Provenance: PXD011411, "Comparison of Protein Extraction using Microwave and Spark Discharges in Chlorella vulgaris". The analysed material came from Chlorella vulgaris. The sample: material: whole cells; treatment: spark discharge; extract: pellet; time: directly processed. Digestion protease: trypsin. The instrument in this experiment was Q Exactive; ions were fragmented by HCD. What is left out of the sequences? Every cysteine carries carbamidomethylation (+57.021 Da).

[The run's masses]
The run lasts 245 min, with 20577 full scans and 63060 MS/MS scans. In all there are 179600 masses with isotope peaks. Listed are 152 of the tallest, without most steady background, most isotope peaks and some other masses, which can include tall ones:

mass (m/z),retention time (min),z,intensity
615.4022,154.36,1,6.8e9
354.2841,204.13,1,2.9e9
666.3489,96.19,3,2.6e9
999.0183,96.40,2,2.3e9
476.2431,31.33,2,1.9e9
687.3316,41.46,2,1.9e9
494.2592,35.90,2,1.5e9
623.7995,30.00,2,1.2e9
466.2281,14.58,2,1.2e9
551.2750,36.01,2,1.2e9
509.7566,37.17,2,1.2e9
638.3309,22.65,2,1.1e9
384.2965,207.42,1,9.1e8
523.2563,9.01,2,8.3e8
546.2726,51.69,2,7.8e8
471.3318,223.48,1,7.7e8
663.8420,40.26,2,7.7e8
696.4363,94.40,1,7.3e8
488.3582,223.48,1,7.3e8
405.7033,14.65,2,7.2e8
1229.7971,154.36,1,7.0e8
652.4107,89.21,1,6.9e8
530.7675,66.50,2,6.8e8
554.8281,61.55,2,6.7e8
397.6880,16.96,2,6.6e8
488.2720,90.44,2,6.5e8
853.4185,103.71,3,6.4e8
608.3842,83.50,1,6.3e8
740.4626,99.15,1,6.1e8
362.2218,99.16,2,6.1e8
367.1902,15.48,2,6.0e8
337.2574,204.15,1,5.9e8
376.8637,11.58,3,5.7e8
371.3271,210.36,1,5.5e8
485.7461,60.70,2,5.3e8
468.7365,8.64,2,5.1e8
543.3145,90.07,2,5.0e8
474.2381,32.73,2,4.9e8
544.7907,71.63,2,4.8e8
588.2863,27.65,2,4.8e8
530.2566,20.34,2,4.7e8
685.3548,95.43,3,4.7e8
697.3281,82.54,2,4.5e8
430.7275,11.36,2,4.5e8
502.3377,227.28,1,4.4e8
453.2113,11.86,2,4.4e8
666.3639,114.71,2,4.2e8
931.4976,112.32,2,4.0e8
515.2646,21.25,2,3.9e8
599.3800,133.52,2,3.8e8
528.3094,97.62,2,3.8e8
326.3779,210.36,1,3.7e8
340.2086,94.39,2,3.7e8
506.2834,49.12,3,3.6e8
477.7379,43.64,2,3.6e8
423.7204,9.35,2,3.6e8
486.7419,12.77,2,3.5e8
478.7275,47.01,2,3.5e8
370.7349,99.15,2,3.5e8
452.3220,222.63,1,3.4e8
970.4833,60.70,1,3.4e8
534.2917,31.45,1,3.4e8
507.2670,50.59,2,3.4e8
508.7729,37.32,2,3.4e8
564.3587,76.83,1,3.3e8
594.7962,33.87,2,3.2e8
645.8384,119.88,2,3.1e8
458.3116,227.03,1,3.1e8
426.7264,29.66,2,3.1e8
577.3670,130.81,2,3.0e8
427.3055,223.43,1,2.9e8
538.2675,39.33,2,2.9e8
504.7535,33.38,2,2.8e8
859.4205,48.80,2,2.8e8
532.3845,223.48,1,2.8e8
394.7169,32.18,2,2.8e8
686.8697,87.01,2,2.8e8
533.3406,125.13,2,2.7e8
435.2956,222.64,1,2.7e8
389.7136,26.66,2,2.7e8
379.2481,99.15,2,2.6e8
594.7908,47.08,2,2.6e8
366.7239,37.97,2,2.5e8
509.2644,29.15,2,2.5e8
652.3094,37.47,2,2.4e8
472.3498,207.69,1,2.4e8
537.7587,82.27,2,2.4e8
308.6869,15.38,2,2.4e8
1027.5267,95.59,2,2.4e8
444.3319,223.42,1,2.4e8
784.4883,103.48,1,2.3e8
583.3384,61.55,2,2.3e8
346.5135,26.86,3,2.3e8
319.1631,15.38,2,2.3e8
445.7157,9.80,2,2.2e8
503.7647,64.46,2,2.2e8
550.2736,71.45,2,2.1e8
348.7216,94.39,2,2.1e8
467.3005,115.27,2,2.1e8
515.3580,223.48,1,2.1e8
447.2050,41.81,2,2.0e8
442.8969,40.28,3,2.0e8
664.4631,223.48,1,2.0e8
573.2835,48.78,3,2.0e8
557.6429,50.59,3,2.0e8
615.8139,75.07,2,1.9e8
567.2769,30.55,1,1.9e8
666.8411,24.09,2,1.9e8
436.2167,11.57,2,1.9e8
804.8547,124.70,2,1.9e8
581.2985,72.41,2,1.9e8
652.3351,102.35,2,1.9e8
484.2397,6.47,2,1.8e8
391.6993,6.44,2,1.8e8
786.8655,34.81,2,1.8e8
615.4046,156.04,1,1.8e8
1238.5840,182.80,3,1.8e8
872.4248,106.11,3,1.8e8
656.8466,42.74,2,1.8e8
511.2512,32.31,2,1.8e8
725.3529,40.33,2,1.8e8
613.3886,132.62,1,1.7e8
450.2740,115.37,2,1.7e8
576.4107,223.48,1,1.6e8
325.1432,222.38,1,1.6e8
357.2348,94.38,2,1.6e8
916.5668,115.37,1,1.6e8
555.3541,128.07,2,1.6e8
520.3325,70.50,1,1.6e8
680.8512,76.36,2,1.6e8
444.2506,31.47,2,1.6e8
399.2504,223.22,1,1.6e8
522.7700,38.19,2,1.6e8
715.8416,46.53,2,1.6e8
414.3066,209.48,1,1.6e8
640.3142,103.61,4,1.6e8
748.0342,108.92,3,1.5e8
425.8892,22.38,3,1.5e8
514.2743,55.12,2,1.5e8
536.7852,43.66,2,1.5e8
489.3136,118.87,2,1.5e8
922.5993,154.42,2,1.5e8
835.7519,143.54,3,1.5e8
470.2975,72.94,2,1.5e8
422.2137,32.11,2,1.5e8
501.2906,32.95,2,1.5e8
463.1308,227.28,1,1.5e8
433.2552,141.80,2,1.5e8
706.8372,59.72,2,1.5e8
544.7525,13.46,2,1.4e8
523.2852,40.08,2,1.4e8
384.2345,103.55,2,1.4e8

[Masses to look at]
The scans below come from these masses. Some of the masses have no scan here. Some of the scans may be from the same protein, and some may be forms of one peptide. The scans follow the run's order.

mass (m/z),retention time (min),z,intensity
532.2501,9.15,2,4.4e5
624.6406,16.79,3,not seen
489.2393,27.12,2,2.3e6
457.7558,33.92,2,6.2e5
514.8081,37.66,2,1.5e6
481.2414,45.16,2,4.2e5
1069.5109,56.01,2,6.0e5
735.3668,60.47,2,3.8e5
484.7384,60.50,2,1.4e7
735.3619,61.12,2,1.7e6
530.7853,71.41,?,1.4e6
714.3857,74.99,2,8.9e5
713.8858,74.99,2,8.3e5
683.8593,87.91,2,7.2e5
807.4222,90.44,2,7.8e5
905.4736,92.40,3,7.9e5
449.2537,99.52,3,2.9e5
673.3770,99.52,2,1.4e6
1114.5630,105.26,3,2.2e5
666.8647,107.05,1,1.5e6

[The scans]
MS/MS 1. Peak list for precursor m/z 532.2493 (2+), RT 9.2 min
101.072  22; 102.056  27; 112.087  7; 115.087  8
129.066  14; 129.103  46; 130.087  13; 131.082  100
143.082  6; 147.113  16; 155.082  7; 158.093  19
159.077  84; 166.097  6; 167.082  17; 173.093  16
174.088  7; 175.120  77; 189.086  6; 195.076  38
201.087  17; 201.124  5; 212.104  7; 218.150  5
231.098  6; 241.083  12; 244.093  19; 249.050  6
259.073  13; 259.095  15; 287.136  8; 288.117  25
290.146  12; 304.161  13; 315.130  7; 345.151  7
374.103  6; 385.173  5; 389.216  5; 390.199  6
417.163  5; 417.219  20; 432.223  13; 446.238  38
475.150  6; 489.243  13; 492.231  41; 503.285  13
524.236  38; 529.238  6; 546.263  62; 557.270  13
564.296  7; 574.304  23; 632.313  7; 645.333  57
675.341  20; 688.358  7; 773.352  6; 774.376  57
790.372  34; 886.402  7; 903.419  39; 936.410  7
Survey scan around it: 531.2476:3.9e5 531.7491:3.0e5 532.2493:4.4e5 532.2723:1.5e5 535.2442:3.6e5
Peak assignments:
101.072  Q immonium
102.056  E immonium
112.087  R-NH3 immonium
131.082  a2
158.093  y1-NH3
159.077  b2
173.093  internal AE-CO
175.120  y1
201.087  internal AE
231.098  internal EE-CO
241.083  internal EE-H2O
259.095  internal EE
287.136  y2-NH3
288.117  b3
304.161  y2
417.163  b4
432.223  y3
529.238  y4-NH3
546.263  y4
645.333  y5
774.376  y6
903.419  y7
Candidates, best first:
* SAEEVNQER selected as M+2: confident, 99%
From: Elongation factor Ts, mitochondrial (EFTS, A0A9D4U034)

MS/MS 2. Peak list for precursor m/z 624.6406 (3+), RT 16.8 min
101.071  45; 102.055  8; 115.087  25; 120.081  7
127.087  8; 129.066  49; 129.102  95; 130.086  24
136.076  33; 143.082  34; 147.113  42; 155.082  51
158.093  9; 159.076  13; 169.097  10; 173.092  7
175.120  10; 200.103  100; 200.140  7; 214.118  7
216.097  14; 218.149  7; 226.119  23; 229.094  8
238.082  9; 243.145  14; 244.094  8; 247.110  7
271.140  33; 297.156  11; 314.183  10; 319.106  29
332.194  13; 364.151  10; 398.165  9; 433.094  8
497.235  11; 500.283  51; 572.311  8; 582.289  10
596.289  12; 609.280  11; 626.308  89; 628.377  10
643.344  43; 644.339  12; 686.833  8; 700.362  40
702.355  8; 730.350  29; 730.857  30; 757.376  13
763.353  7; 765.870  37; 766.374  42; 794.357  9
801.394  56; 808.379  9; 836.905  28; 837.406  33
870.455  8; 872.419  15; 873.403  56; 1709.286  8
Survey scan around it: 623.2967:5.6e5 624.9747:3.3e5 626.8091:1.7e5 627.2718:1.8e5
Peak assignments:
101.071  a2
102.055  E immonium
129.066  b2
129.102  y1-H2O
130.086  y1-NH3
147.113  y1
200.103  b3
200.140  y2-H2O
214.118  internal AAA
218.149  y2
226.119  internal PAG
243.145  a4
271.140  b4
314.183  y4-H2O
332.194  y4
500.283  y6
628.377  y7
730.350  y14²⁺
730.857  y14²⁺+i
765.870  y15²⁺
766.374  y15²⁺+i
801.394  y16²⁺
836.905  y17²⁺
837.406  y17²⁺+i
872.419  y18²⁺
Candidates, best first:
* GAAAAASDDKQEEKPAGGAK: confident, 99%
From: Uncharacterized protein (D9Q98_001593, A0A9D4Z0E6)

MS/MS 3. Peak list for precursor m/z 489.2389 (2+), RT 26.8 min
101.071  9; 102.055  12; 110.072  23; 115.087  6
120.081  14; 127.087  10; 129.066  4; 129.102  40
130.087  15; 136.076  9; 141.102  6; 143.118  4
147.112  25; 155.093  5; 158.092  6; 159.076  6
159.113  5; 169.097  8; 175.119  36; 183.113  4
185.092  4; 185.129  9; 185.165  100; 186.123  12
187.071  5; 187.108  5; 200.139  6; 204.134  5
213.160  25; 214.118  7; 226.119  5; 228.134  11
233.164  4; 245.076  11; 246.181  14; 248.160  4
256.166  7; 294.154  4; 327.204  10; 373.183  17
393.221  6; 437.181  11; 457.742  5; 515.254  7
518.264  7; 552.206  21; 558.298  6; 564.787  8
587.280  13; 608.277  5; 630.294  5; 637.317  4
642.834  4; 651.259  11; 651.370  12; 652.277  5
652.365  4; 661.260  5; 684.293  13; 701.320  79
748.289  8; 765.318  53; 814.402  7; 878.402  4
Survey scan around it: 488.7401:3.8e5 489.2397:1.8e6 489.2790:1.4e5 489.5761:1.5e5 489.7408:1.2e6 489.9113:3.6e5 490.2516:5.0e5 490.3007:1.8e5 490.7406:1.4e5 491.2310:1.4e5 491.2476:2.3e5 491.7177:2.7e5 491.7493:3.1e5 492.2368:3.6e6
Peak assignments:
158.092  y1-NH3
175.119  y1
185.165  a2
213.160  b2
327.204  b3
373.183  y3-CH4SO
437.181  y3
552.206  y4
587.280  y5-CH4SO
701.320  y6-CH4SO
748.289  y6-NH3
765.318  y6
814.402  y7-CH4SO
878.402  y7
Candidates, best first:
* VINVDM[+15.9949]DR: confident, 99%
From: Elongation factor Ts, mitochondrial (EFTS, A0A9D4U034)

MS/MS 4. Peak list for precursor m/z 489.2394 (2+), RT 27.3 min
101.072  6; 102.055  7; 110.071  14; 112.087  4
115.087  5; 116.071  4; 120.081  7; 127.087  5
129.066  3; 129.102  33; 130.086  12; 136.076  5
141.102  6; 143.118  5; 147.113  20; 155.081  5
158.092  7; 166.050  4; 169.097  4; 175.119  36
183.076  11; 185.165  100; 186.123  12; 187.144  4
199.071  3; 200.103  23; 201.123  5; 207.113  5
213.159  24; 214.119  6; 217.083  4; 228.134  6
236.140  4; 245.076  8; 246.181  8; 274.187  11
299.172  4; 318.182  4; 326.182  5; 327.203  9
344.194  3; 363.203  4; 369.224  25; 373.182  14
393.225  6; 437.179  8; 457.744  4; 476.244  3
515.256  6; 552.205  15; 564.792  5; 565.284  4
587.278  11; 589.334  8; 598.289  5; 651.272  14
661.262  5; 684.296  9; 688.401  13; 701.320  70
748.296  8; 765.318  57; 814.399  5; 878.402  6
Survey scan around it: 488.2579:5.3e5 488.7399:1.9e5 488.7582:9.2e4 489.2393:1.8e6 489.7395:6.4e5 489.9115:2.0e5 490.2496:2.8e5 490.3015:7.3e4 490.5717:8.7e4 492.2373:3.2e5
Same precursor as scan 3. The peaks in common include scan 3's b2, b3, y1, y3, y4, y6 and y7.
Peak assignments:
112.087  R-NH3 immonium
158.092  y1-NH3
175.119  y1
185.165  a2
213.159  b2
327.203  b3
373.182  y3-CH4SO
437.179  y3
552.205  y4
587.278  y5-CH4SO
651.272  y5
701.320  y6-CH4SO
748.296  y6-NH3
765.318  y6
814.399  y7-CH4SO
878.402  y7
Candidates, best first:
* VINVDM[+15.9949]DR: confident, 99%
From: Elongation factor Ts, mitochondrial (EFTS, A0A9D4U034)

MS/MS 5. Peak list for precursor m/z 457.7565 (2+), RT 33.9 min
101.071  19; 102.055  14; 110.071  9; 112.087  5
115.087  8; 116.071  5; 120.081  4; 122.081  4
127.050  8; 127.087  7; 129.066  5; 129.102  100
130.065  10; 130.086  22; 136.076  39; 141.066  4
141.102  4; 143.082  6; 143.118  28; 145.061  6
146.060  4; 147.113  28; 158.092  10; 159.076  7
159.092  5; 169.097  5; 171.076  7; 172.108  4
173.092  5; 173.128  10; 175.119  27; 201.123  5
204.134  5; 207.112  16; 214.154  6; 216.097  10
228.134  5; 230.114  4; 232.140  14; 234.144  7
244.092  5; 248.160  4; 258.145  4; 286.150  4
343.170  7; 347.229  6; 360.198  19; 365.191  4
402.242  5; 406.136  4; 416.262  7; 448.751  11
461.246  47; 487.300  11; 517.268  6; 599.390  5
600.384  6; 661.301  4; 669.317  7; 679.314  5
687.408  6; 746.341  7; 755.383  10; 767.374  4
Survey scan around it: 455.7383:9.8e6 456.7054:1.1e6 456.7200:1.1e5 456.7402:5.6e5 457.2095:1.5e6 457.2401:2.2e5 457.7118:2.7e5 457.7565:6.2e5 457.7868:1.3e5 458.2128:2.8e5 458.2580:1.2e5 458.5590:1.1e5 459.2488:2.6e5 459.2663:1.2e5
Peak assignments:
101.071  a1
102.055  E immonium
112.087  R-NH3 immonium
158.092  a2
175.119  y1
286.150  y2-NH3
416.262  y3
448.751  prec-H2O²⁺
487.300  y4
600.384  y5
Candidates, best first:
* QGELALQR: leaning, 70%
* something unlisted: doubtful, 30%
From: NAD(P)-binding domain-containing protein (D9Q98_008120, A0A9D4YST0), if the peptide is right

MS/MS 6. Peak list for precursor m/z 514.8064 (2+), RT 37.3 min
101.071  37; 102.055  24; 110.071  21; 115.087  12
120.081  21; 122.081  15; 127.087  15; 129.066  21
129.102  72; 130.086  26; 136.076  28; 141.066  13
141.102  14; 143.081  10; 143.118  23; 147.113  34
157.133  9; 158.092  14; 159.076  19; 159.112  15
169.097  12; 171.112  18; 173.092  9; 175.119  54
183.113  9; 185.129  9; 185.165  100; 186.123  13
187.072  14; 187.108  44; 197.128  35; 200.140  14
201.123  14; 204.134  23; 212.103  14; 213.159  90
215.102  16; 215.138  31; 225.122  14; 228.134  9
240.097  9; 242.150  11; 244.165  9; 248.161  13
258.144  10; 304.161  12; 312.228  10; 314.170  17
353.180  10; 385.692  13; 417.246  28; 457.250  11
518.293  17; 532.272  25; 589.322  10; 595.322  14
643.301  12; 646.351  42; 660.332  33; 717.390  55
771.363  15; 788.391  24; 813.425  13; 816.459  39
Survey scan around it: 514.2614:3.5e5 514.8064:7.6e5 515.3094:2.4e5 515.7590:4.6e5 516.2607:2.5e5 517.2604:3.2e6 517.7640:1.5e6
Peak assignments:
129.102  y1-H2O
130.086  y1-NH3
147.113  y1
185.165  a2
186.123  y2-H2O
187.108  y2-NH3
204.134  y2
213.159  b2
228.134  internal VAG
312.228  b3
417.246  y5
518.293  y6
646.351  y8
717.390  y9
816.459  y10
Candidates, best first:
* VLVAGATGGVGK: confident, 99%
From: NAD(P)-binding domain-containing protein (D9Q98_008120, A0A9D4YST0)

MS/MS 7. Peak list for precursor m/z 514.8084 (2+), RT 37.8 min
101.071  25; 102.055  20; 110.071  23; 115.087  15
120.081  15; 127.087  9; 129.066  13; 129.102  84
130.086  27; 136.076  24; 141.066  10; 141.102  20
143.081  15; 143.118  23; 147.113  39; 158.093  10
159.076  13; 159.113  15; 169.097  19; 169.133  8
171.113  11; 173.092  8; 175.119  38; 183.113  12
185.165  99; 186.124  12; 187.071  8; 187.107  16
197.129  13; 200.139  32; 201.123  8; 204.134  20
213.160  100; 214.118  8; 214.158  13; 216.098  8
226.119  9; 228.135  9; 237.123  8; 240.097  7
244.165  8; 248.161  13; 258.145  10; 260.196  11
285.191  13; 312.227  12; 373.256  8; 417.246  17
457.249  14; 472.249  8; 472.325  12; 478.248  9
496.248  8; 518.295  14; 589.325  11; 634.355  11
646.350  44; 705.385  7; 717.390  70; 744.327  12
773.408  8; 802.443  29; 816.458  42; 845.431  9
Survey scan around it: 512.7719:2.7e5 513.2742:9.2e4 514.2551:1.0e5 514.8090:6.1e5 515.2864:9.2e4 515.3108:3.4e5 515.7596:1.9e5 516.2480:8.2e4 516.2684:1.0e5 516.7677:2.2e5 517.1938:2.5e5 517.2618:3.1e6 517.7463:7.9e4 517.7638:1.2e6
Same precursor as scan 6. The peaks in common include scan 6's b3, y1, y2, y5, y6, y8, y9 and y10.
Peak assignments:
101.071  internal AG-CO
129.066  internal AG
129.102  y1-H2O
130.086  y1-NH3
141.066  internal TG-H2O
143.118  internal VA-CO
147.113  y1
159.076  internal TG
171.113  internal VA
173.092  internal AT
185.165  a2
186.124  y2-H2O
187.107  y2-NH3
204.134  y2
213.160  b2
214.118  internal GGV
216.098  internal TGG
228.135  internal VAG
285.191  y3-H2O
312.227  b3
417.246  y5
518.295  y6
589.325  y7
646.350  y8
717.390  y9
816.458  y10
Candidates, best first:
* VLVAGATGGVGK: confident, 99%
From: NAD(P)-binding domain-containing protein (D9Q98_008120, A0A9D4YST0)

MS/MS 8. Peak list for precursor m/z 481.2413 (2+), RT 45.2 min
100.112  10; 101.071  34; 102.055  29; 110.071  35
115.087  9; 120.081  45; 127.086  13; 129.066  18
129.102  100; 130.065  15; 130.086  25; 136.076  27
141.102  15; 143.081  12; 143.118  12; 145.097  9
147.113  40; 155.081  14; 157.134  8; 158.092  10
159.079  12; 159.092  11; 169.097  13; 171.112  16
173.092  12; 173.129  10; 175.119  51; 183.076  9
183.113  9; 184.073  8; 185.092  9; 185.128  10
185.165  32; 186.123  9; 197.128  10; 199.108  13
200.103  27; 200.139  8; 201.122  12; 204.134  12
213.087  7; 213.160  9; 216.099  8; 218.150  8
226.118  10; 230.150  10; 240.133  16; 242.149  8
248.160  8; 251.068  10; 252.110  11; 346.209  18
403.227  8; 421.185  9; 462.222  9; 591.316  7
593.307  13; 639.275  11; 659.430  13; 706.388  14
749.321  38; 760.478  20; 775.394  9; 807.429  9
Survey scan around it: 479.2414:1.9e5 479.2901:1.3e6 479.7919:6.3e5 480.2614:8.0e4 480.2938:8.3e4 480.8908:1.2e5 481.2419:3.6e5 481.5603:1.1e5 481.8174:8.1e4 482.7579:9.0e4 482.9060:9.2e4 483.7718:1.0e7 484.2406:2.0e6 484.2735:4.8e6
Compared with scan 3, the neutral mass is about 16.00 Da lighter. The peaks in common include scan 3's b2 and y1. Moved by the same mass: that scan's y3 to 421.185, y6 to 749.321.
Peak assignments:
158.092  y1-NH3
175.119  y1
185.165  a2
213.160  b2
421.185  y3
749.321  y6
Candidates, best first:
* VINVDMDR: fairly confident, 85%
* something unlisted: doubtful, 15%
From: Elongation factor Ts, mitochondrial (EFTS, A0A9D4U034)

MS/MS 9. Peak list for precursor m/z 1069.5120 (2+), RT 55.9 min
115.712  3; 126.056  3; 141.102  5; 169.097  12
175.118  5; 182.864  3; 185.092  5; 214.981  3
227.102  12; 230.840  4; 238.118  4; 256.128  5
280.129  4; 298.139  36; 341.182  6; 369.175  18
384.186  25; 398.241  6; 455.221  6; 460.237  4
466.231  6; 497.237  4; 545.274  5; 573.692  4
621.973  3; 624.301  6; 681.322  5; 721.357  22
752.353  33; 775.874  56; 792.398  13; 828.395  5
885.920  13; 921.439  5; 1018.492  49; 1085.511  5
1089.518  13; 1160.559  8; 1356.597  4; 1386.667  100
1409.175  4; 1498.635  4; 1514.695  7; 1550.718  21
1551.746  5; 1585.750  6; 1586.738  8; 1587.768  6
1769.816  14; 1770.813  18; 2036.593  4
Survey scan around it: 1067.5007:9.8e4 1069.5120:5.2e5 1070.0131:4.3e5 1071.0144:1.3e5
Peak assignments:
141.102  a2
169.097  b2
175.118  y1
185.092  internal PS
227.102  internal PE
238.118  internal APS-H2O
256.128  internal APS
280.129  b3-H2O
298.139  b3
341.182  a4
369.175  b4
384.186  internal PSAQ
466.231  b5
545.274  y10²⁺
624.301  b7
721.357  y6
752.353  b8
792.398  y7
828.395  y16-NH3²⁺
921.439  y8
1018.492  y9
1089.518  y10
1160.559  y11
1386.667  y13
1514.695  b16
1585.750  y15
1769.816  y17
1770.813  y17+i
Candidates, best first:
* APEAPSAQPEAAPEAPQASYR: confident, 99%
From: Elongation factor Ts, mitochondrial (EFTS, A0A9D4U034)

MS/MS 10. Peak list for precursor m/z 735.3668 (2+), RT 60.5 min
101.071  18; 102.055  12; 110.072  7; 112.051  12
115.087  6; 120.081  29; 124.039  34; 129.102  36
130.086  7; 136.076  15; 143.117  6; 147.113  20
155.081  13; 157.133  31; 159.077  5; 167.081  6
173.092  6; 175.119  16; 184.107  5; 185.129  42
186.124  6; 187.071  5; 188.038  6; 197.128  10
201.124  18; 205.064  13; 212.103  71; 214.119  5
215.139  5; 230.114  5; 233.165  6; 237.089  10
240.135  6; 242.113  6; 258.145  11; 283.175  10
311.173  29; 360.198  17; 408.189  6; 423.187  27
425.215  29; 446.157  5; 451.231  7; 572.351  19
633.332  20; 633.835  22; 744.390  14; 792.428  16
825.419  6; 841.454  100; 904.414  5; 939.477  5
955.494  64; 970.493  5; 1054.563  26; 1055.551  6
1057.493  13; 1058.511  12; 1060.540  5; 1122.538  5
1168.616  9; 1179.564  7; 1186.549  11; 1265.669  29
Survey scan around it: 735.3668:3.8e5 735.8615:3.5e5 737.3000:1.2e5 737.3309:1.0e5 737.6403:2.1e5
Peak assignments:
101.071  Q immonium
175.119  y1
205.064  b2
311.173  internal PNV
360.198  y3
425.215  internal PNVN
451.231  b5-CH4SO
572.351  y5
633.332  y12²⁺
633.835  y12²⁺+i
744.390  y7
841.454  y8
955.494  y9
1054.563  y10
1168.616  y11
1265.669  y12
Candidates, best first:
* GM[+15.9949]PNVNPGDVIQGR: fairly confident, 90%
From: Elongation factor Ts, mitochondrial (EFTS, A0A9D4U034)

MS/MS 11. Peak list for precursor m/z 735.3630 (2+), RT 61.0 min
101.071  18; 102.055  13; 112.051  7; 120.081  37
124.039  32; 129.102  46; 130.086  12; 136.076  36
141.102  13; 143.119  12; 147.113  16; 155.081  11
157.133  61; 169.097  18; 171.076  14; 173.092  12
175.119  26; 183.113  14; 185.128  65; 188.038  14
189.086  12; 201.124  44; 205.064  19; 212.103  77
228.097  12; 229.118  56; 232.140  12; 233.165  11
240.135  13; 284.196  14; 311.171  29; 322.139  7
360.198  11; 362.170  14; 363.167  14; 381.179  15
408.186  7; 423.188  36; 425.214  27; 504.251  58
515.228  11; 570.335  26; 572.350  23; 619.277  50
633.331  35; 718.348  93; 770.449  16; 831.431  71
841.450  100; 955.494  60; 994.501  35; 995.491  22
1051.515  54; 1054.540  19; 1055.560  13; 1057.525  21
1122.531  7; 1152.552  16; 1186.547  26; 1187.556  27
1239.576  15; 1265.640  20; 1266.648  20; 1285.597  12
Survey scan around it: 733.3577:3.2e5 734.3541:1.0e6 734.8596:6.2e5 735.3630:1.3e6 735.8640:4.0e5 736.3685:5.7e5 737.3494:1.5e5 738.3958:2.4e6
Same precursor as scan 10. The peaks in common include scan 10's b2, y1, y3, y5, y8, y9 and y12²⁺.
Peak assignments:
101.071  Q immonium
175.119  y1
205.064  b2
232.140  y2
360.198  y3
515.228  b5
572.350  y5
633.331  y12²⁺
841.450  y8
955.494  y9
Candidates, best first:
* GM[+15.9949]PNVNPGDVIQGR: confident, 99%
From: Elongation factor Ts, mitochondrial (EFTS, A0A9D4U034)

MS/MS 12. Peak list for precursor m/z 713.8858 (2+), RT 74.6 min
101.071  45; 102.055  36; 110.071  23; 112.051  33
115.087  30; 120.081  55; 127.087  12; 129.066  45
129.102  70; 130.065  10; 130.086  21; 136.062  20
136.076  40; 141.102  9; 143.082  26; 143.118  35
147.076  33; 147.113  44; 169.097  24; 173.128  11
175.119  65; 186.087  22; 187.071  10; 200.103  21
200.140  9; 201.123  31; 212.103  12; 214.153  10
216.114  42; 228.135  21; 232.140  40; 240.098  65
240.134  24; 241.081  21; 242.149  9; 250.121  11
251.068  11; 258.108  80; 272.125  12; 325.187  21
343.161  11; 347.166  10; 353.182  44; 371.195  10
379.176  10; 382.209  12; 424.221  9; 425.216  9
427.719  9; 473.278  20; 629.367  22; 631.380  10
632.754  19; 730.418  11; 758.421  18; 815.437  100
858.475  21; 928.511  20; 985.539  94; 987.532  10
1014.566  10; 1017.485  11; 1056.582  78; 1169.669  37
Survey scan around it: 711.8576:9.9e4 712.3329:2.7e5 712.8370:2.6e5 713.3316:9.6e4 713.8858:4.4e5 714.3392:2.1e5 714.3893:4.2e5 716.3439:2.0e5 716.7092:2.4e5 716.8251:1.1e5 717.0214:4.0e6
Peak assignments:
101.071  Q immonium
102.055  a1
175.119  y1
228.135  internal GIG
240.098  b2-H2O
241.081  b2-NH3
242.149  internal IAG
258.108  b2
353.182  b3-H2O
371.195  b3
424.221  b4-H2O
629.367  y5
758.421  y6
815.437  y7
928.511  y8
985.539  y9
1056.582  y10
1169.669  y11
Candidates, best first:
* EQIAGIGENIQVR: confident, 99%
From: Elongation factor Ts, mitochondrial (EFTS, A0A9D4U034)

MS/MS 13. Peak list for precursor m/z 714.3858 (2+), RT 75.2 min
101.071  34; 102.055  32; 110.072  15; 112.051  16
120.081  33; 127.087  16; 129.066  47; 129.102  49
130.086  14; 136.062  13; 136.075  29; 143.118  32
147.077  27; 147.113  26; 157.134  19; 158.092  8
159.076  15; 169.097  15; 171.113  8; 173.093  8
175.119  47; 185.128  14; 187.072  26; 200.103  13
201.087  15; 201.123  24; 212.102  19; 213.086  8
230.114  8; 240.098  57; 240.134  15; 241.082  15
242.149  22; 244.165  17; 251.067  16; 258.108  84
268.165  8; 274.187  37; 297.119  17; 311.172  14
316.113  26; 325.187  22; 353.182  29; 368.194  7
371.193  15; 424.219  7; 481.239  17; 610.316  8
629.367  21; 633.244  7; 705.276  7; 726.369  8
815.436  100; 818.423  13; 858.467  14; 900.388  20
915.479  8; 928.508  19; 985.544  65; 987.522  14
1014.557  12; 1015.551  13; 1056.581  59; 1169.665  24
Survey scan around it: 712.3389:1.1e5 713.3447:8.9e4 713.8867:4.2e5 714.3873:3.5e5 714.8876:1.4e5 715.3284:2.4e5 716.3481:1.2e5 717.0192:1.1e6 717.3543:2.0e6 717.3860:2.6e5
Peak assignments:
101.071  Q immonium
102.055  a1
129.066  internal AG
143.118  internal GI-CO
157.134  internal IA-CO
158.092  y1-NH3
159.076  internal GE-CO
171.113  internal GI
175.119  y1
185.128  internal IA
187.072  internal GE
230.114  a2
240.098  b2-H2O
241.082  b2-NH3
242.149  internal QI
258.108  b2
274.187  y2
353.182  b3-H2O
371.193  b3
424.219  b4-H2O
481.239  b5-H2O
629.367  y5
815.436  y7
985.544  y9
1056.581  y10
1169.665  y11
Candidates, best first:
* EQIAGIGENIQVR selected as M+1: confident, 99%
From: Elongation factor Ts, mitochondrial (EFTS, A0A9D4U034)

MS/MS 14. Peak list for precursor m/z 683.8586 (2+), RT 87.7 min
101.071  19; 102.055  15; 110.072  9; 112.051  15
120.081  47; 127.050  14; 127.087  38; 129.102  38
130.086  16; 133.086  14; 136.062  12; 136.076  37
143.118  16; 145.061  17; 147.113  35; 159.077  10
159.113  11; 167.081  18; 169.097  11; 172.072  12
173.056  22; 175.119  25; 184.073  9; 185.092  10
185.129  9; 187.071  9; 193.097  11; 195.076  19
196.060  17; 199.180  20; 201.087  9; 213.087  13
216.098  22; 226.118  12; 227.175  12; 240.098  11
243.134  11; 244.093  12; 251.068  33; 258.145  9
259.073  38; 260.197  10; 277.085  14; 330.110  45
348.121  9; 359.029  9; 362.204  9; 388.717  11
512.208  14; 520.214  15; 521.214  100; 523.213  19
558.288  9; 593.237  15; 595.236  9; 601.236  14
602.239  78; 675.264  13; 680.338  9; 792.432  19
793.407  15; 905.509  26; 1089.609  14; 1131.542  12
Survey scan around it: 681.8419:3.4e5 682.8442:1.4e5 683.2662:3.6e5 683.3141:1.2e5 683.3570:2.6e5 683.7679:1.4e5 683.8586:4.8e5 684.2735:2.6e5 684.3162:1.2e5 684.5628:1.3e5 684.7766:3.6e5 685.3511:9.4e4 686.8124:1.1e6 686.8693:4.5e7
Peak assignments:
101.071  Q immonium
102.055  a1
120.081  F immonium
129.102  y1-H2O
130.086  y1-NH3
147.113  y1
213.087  b2-CH4SO
259.073  b2-H2O
260.197  y2
277.085  b2
330.110  b3-H2O
348.121  b3
792.432  y6
905.509  y7
Candidates, best first:
* EM[+15.9949]ALLEQQFIK selected as M+1: confident, 99%
From: Elongation factor Ts, mitochondrial (EFTS, A0A9D4U034)

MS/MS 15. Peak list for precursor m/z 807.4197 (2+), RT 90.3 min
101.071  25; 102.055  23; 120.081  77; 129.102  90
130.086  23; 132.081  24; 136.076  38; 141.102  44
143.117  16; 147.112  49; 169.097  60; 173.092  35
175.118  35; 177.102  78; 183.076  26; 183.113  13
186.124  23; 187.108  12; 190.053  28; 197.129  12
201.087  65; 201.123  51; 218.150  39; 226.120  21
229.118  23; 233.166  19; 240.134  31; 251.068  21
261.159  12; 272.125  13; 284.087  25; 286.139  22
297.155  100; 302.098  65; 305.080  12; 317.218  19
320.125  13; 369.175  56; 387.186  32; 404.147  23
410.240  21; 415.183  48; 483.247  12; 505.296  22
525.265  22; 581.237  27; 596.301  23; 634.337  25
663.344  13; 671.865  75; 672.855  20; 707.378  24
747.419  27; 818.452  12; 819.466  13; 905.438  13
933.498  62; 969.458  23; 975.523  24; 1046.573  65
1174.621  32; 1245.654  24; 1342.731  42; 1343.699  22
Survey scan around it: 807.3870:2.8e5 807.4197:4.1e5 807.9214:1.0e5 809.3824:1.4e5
Peak assignments:
101.071  Q immonium
102.055  a1
129.102  y1-H2O
130.086  y1-NH3
147.112  y1
173.092  a2
183.076  b2-H2O
201.087  b2
201.123  y2-NH3
218.150  y2
240.134  internal AAP
272.125  b3
297.155  internal PAQ
317.218  y3
369.175  b4
410.240  internal PAQL
505.296  y5
525.265  internal PAQLD
596.301  internal PAQLDA
634.337  y6
663.344  b7-H2O
671.865  y13²⁺
707.378  y14²⁺
747.419  y7
818.452  y8
933.498  y9
1046.573  y10
1174.621  y11
1245.654  y12
1342.731  y13
Candidates, best first:
* EAAPAQLDALESTVAK: confident, 99%
From: Sugar phosphate transporter domain-containing protein (D9Q98_002353, A0A9D4TW42)

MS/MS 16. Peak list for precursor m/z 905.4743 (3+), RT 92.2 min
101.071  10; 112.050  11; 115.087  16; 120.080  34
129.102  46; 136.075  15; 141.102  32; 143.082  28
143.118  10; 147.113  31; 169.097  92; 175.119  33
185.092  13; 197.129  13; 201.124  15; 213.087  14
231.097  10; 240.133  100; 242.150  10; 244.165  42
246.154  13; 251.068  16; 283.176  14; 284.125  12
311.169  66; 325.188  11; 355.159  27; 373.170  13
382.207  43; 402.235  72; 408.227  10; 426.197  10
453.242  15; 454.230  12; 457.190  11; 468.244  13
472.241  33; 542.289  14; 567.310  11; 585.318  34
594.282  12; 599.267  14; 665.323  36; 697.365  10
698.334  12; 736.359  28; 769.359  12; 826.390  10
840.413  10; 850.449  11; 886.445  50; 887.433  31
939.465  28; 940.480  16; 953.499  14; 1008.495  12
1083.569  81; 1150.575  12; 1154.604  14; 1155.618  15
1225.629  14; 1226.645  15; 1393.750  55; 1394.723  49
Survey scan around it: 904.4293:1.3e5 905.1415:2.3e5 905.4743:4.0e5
Peak assignments:
115.087  a2
129.102  y1-H2O
143.082  b2
147.113  y1
240.133  internal AAP
242.150  b3
244.165  y2
284.125  internal PDA
311.169  internal AAPA
325.188  b4-H2O
355.159  internal PDAA
382.207  internal PAAAA
408.227  internal PAAAP
454.230  b5-H2O
457.190  internal PTEE
472.241  b5
542.289  y11²⁺
567.310  b6-H2O
585.318  b6
599.267  internal PTEEAA
697.365  y15²⁺
939.465  b10
1083.569  y11
1154.604  y12
1225.629  y13
1393.750  y15
Candidates, best first:
* AAVTELPDAAPAAAAPAAAPTEEAAVAAPK selected as M+1: fairly confident, 90%
From: Elongation factor Ts, mitochondrial (EFTS, A0A9D4U034)

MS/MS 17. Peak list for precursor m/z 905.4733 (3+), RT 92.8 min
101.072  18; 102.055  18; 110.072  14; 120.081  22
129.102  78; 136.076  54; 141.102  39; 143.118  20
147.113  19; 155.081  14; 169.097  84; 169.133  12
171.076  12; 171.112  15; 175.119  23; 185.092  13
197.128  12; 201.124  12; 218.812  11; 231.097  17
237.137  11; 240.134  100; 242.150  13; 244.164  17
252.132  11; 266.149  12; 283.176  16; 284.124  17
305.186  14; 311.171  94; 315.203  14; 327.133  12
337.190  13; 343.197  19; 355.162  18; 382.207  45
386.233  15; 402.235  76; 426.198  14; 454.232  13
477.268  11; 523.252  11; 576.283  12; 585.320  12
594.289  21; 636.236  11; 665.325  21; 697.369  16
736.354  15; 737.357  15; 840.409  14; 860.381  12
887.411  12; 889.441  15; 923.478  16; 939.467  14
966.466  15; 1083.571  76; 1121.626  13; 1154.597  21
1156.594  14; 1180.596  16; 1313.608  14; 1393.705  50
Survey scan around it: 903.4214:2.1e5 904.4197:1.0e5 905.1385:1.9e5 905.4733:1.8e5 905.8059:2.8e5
Peak assignments:
102.055  E immonium
129.102  y1-H2O
147.113  y1
240.134  internal AAP
242.150  b3
244.164  y2
284.124  internal PDA
311.171  internal AAPA
315.203  y3
343.197  b4
355.162  internal PDAA
382.207  internal PAAAA
386.233  y4
454.232  b5-H2O
523.252  internal PDAAPA
585.320  b6
697.369  y15²⁺
923.478  y21²⁺
939.467  b10
1083.571  y11
1154.597  y12
1393.705  y15
Candidates, best first:
* AAVTELPDAAPAAAAPAAAPTEEAAVAAPK selected as M+1: fairly confident, 90%
From: Elongation factor Ts, mitochondrial (EFTS, A0A9D4U034)

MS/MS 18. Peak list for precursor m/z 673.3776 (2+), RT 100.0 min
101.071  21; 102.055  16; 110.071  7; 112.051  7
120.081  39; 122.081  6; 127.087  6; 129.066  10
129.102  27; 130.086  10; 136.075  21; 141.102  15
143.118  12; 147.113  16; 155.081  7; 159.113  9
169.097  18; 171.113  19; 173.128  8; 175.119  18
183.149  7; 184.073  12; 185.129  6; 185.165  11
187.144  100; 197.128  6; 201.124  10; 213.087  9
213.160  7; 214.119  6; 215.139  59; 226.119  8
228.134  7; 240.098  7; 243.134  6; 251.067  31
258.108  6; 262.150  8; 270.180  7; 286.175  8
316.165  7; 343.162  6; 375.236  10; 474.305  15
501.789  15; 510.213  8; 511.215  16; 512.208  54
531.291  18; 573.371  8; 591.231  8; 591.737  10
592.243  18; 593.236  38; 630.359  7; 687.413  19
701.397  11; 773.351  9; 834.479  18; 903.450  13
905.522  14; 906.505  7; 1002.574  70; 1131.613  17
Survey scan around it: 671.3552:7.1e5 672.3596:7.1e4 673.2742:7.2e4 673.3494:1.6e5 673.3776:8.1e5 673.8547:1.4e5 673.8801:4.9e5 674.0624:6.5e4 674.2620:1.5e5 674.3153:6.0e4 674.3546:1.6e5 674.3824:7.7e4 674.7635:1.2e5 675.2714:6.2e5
Peak assignments:
102.055  E immonium
120.081  F immonium
141.102  internal PA-CO
169.097  internal PA
173.128  internal LS-CO
175.119  y1
185.165  internal VL-CO
187.144  a2
197.128  b2-H2O
201.124  internal LS
213.160  internal VL
214.119  internal NV
215.139  b2
243.134  internal LE
262.150  y2
316.165  internal PAF
375.236  y3
474.305  y4
501.789  y9²⁺
573.371  y5
687.413  y6
834.479  y7
905.522  y8
1002.574  y9
1131.613  y10
Candidates, best first:
* TLEPAFNVVLSR: confident, 99%
From: Sugar phosphate transporter domain-containing protein (D9Q98_002353, A0A9D4TW42)

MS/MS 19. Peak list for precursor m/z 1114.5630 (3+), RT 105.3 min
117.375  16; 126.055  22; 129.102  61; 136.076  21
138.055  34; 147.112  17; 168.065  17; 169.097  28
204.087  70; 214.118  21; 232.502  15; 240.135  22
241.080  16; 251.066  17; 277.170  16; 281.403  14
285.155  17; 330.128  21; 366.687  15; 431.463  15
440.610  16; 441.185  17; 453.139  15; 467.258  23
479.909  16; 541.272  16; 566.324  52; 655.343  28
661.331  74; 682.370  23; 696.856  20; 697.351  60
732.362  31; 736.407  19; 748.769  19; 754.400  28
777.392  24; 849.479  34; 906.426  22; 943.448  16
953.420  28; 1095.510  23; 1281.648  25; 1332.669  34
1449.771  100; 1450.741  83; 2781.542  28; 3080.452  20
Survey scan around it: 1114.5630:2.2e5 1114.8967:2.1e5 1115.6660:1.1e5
Peak assignments:
129.102  y1-H2O
147.112  y1
214.118  internal AAA
240.135  internal PAA
285.155  internal AAAA
330.128  b3
661.331  b13²⁺
682.370  internal PVKVEE
696.856  b14²⁺
697.351  b14²⁺+i
732.362  b15²⁺
1281.648  y13
1449.771  y15
Candidates, best first:
* AEEPVKVEEPAAAAAVEEAPAPAAVEEEAAPVAK selected as M+1: tentative, 60%
* something unlisted: tentative, 40%
From: Elongation factor Ts, mitochondrial (EFTS, A0A9D4U034), if the peptide is right

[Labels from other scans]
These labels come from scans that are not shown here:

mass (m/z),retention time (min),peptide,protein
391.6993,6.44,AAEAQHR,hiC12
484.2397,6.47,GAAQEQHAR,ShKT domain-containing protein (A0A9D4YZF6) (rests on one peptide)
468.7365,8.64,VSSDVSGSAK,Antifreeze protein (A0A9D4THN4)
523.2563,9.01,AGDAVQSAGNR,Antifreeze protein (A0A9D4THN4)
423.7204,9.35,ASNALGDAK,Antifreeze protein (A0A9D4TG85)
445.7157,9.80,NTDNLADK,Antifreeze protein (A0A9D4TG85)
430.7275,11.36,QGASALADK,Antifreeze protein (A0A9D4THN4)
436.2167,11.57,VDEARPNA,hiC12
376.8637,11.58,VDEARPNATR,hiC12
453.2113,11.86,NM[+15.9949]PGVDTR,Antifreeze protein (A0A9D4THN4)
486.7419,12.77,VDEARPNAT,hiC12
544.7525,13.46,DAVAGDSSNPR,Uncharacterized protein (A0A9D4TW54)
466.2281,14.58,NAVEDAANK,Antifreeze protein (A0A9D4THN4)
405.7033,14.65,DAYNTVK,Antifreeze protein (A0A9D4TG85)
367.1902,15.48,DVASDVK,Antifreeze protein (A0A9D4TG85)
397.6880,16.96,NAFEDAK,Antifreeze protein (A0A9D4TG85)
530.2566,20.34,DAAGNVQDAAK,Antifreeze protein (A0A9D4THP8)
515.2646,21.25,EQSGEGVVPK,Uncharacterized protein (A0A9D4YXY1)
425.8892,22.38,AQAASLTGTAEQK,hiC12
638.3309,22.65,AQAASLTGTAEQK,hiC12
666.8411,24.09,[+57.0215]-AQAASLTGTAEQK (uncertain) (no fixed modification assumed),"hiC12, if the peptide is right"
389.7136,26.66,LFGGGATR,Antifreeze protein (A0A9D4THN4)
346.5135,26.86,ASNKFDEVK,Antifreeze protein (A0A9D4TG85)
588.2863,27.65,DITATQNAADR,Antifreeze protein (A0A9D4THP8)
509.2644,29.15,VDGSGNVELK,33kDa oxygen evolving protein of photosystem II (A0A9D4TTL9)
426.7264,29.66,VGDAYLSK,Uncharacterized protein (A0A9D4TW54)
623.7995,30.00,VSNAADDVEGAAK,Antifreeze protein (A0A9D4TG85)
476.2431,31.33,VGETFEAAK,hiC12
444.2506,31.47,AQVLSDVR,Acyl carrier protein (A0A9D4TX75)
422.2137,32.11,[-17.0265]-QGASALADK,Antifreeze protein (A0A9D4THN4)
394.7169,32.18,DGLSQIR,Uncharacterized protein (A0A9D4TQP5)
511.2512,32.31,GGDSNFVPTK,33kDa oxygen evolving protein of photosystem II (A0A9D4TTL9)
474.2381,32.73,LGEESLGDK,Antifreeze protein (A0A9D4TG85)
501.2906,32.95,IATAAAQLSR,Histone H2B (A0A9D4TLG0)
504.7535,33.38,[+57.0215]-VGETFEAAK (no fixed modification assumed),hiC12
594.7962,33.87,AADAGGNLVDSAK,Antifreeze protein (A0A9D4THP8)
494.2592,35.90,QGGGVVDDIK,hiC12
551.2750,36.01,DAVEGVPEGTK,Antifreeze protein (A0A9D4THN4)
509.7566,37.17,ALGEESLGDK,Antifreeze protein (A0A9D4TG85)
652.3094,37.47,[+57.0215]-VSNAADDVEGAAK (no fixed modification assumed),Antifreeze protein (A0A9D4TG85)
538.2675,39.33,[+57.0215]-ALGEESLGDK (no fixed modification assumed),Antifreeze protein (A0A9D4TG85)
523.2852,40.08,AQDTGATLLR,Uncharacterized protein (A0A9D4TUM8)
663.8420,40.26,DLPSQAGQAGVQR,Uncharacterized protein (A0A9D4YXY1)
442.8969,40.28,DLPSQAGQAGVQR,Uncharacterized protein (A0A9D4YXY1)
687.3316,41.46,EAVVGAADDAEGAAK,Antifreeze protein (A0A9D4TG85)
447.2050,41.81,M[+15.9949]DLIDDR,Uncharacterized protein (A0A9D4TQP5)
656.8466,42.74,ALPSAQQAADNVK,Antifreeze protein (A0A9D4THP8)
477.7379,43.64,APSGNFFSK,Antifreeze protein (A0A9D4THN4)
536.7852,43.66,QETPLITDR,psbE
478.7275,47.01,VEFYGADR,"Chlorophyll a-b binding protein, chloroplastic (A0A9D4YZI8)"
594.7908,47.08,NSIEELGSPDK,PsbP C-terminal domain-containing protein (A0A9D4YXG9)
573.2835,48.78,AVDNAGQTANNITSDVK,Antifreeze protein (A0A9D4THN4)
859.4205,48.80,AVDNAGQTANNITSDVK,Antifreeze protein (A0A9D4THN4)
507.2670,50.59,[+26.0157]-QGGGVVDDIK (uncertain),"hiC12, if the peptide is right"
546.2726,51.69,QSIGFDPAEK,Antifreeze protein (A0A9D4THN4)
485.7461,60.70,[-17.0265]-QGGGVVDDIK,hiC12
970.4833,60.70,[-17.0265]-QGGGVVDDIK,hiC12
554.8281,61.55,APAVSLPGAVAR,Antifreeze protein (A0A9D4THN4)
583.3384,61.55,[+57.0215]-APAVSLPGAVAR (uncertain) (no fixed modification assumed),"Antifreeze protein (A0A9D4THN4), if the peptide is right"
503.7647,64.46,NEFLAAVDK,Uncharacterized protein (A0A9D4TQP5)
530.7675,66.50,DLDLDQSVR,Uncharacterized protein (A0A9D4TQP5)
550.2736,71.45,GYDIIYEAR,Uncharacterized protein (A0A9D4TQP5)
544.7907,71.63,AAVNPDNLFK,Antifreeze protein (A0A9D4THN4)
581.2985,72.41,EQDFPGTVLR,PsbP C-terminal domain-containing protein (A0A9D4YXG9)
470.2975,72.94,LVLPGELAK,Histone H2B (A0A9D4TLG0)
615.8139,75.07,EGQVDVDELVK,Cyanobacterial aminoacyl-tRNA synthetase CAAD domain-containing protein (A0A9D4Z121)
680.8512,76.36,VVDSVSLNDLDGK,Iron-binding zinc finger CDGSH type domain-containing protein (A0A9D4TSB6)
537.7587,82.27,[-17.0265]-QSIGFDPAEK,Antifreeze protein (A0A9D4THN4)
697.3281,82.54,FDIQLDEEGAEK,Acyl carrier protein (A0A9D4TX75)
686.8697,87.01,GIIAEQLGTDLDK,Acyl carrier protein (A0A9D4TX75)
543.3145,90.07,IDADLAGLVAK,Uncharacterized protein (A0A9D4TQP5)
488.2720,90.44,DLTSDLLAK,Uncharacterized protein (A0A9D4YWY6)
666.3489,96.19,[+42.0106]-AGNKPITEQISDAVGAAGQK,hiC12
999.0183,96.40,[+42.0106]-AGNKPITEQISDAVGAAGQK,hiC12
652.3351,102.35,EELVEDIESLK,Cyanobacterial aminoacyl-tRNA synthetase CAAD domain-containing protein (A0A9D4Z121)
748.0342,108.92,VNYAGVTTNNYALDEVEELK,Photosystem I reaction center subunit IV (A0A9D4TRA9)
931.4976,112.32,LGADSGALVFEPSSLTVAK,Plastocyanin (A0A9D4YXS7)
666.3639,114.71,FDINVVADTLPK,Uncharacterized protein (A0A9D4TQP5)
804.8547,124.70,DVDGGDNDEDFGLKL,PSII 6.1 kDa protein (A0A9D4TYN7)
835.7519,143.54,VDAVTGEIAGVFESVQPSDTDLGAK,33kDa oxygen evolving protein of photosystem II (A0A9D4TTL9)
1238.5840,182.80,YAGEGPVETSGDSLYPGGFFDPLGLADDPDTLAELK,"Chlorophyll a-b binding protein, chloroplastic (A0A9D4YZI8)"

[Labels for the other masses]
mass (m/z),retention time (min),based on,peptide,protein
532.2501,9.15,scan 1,SAEEVNQER selected as M+2,EFTS
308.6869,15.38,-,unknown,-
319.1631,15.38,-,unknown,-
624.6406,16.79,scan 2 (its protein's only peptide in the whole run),GAAAAASDDKQEEKPAGGAK,Uncharacterized protein (A0A9D4Z0E6) (rests on one peptide)
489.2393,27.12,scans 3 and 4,VINVDM[+15.9949]DR,EFTS
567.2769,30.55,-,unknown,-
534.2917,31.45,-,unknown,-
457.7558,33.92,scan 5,QGELALQR (uncertain),"NAD(P)-binding domain-containing protein (A0A9D4YST0), if the peptide is right"
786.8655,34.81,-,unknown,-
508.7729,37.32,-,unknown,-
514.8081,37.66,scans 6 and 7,VLVAGATGGVGK,NAD(P)-binding domain-containing protein (A0A9D4YST0)
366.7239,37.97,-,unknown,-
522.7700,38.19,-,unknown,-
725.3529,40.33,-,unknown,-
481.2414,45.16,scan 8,VINVDMDR,EFTS
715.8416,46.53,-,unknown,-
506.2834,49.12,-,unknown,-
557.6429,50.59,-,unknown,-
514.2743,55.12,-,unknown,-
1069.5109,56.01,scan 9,APEAPSAQPEAAPEAPQASYR,EFTS
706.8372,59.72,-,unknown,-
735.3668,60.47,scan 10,GM[+15.9949]PNVNPGDVIQGR,EFTS
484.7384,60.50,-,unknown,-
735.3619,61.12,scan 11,GM[+15.9949]PNVNPGDVIQGR,EFTS
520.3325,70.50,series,"likely an ethoxylated polymer, in a series with steps of C2H4O",-
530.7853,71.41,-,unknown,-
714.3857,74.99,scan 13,EQIAGIGENIQVR selected as M+1,EFTS
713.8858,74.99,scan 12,EQIAGIGENIQVR,EFTS
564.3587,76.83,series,"likely an ethoxylated polymer, in a series with steps of C2H4O",-
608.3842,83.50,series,"likely an ethoxylated polymer, in a series with steps of C2H4O",-
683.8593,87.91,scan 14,EM[+15.9949]ALLEQQFIK selected as M+1,EFTS
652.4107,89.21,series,"likely an ethoxylated polymer, in a series with steps of C2H4O",-
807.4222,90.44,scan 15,EAAPAQLDALESTVAK,Sugar phosphate transporter domain-containing protein (A0A9D4TW42)
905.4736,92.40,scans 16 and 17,AAVTELPDAAPAAAAPAAAPTEEAAVAAPK selected as M+1,EFTS
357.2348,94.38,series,"likely an ethoxylated polymer, in a series with steps of C2H4O",-
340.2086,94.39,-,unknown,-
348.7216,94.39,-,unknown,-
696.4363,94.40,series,"likely an ethoxylated polymer, in a series with steps of C2H4O",-
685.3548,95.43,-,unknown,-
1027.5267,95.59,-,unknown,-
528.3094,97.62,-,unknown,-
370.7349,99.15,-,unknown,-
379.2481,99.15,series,"likely an ethoxylated polymer, in a series with steps of C2H4O",-
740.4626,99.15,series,"likely an ethoxylated polymer, in a series with steps of C2H4O",-
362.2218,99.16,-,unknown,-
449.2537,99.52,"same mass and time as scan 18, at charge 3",TLEPAFNVVLSR,Sugar phosphate transporter domain-containing protein (A0A9D4TW42)
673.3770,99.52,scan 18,TLEPAFNVVLSR,Sugar phosphate transporter domain-containing protein (A0A9D4TW42)
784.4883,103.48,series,"likely an ethoxylated polymer, in a series with steps of C2H4O",-
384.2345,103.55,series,"likely an ethoxylated polymer, in a series with steps of C2H4O",-
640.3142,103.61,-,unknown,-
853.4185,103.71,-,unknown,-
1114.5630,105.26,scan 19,AEEPVKVEEPAAAAAVEEAPAPAAVEEEAAPVAK selected as M+1 (uncertain),"EFTS, if the peptide is right"
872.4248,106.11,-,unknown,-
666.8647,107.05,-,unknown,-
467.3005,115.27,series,"likely an ethoxylated polymer, in a series with steps of C2H4O",-
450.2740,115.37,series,"likely an ethoxylated polymer, in a series with steps of C2H4O",-
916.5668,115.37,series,"likely an ethoxylated polymer, in a series with steps of C2H4O",-
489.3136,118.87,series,"likely an ethoxylated polymer, in a series with steps of C2H4O",-
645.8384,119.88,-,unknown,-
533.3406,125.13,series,"likely an ethoxylated polymer, in a series with steps of C2H4O",-
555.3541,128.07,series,"likely an ethoxylated polymer, in a series with steps of C2H4O",-
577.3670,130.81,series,"likely an ethoxylated polymer, in a series with steps of C2H4O",-
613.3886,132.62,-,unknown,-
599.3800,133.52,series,"likely an ethoxylated polymer, in a series with steps of C2H4O",-
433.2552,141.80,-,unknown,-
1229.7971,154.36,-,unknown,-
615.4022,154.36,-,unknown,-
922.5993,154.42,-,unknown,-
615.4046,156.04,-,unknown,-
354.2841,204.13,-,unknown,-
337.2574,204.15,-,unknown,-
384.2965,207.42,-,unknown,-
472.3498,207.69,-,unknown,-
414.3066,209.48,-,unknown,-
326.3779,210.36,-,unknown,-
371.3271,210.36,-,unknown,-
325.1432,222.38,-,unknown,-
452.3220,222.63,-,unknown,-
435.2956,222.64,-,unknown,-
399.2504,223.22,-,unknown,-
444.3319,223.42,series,"likely an ethoxylated polymer, in a series with steps of C2H4O",-
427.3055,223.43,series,"likely an ethoxylated polymer, in a series with steps of C2H4O",-
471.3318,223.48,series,"likely an ethoxylated polymer, in a series with steps of C2H4O",-
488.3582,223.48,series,"likely an ethoxylated polymer, in a series with steps of C2H4O",-
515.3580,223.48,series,"likely an ethoxylated polymer, in a series with steps of C2H4O",-
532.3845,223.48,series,"likely an ethoxylated polymer, in a series with steps of C2H4O",-
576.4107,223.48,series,"likely an ethoxylated polymer, in a series with steps of C2H4O",-
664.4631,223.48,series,"likely an ethoxylated polymer, in a series with steps of C2H4O",-
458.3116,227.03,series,"likely an ethoxylated polymer, in a series with steps of C2H4O",-
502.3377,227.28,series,"likely an ethoxylated polymer, in a series with steps of C2H4O",-
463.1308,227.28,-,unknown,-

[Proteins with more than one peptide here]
- Scans 1, 3, 4, 8, 9, 10, 11, 12, 13, 14, 16 and 17: 7 peptides of Elongation factor Ts, mitochondrial (EFTS, A0A9D4U034). These scans cover residues 66-86, 172-179, 235-248, 304-312, 445-474, 887-897 and 909-921 of its 951 residues. Scan 19 may belong here too.
- Scans 15 and 18: 2 peptides of Sugar phosphate transporter domain-containing protein (D9Q98_002353, A0A9D4TW42). These scans cover residues 59-74 and 185-196 of its 388 residues.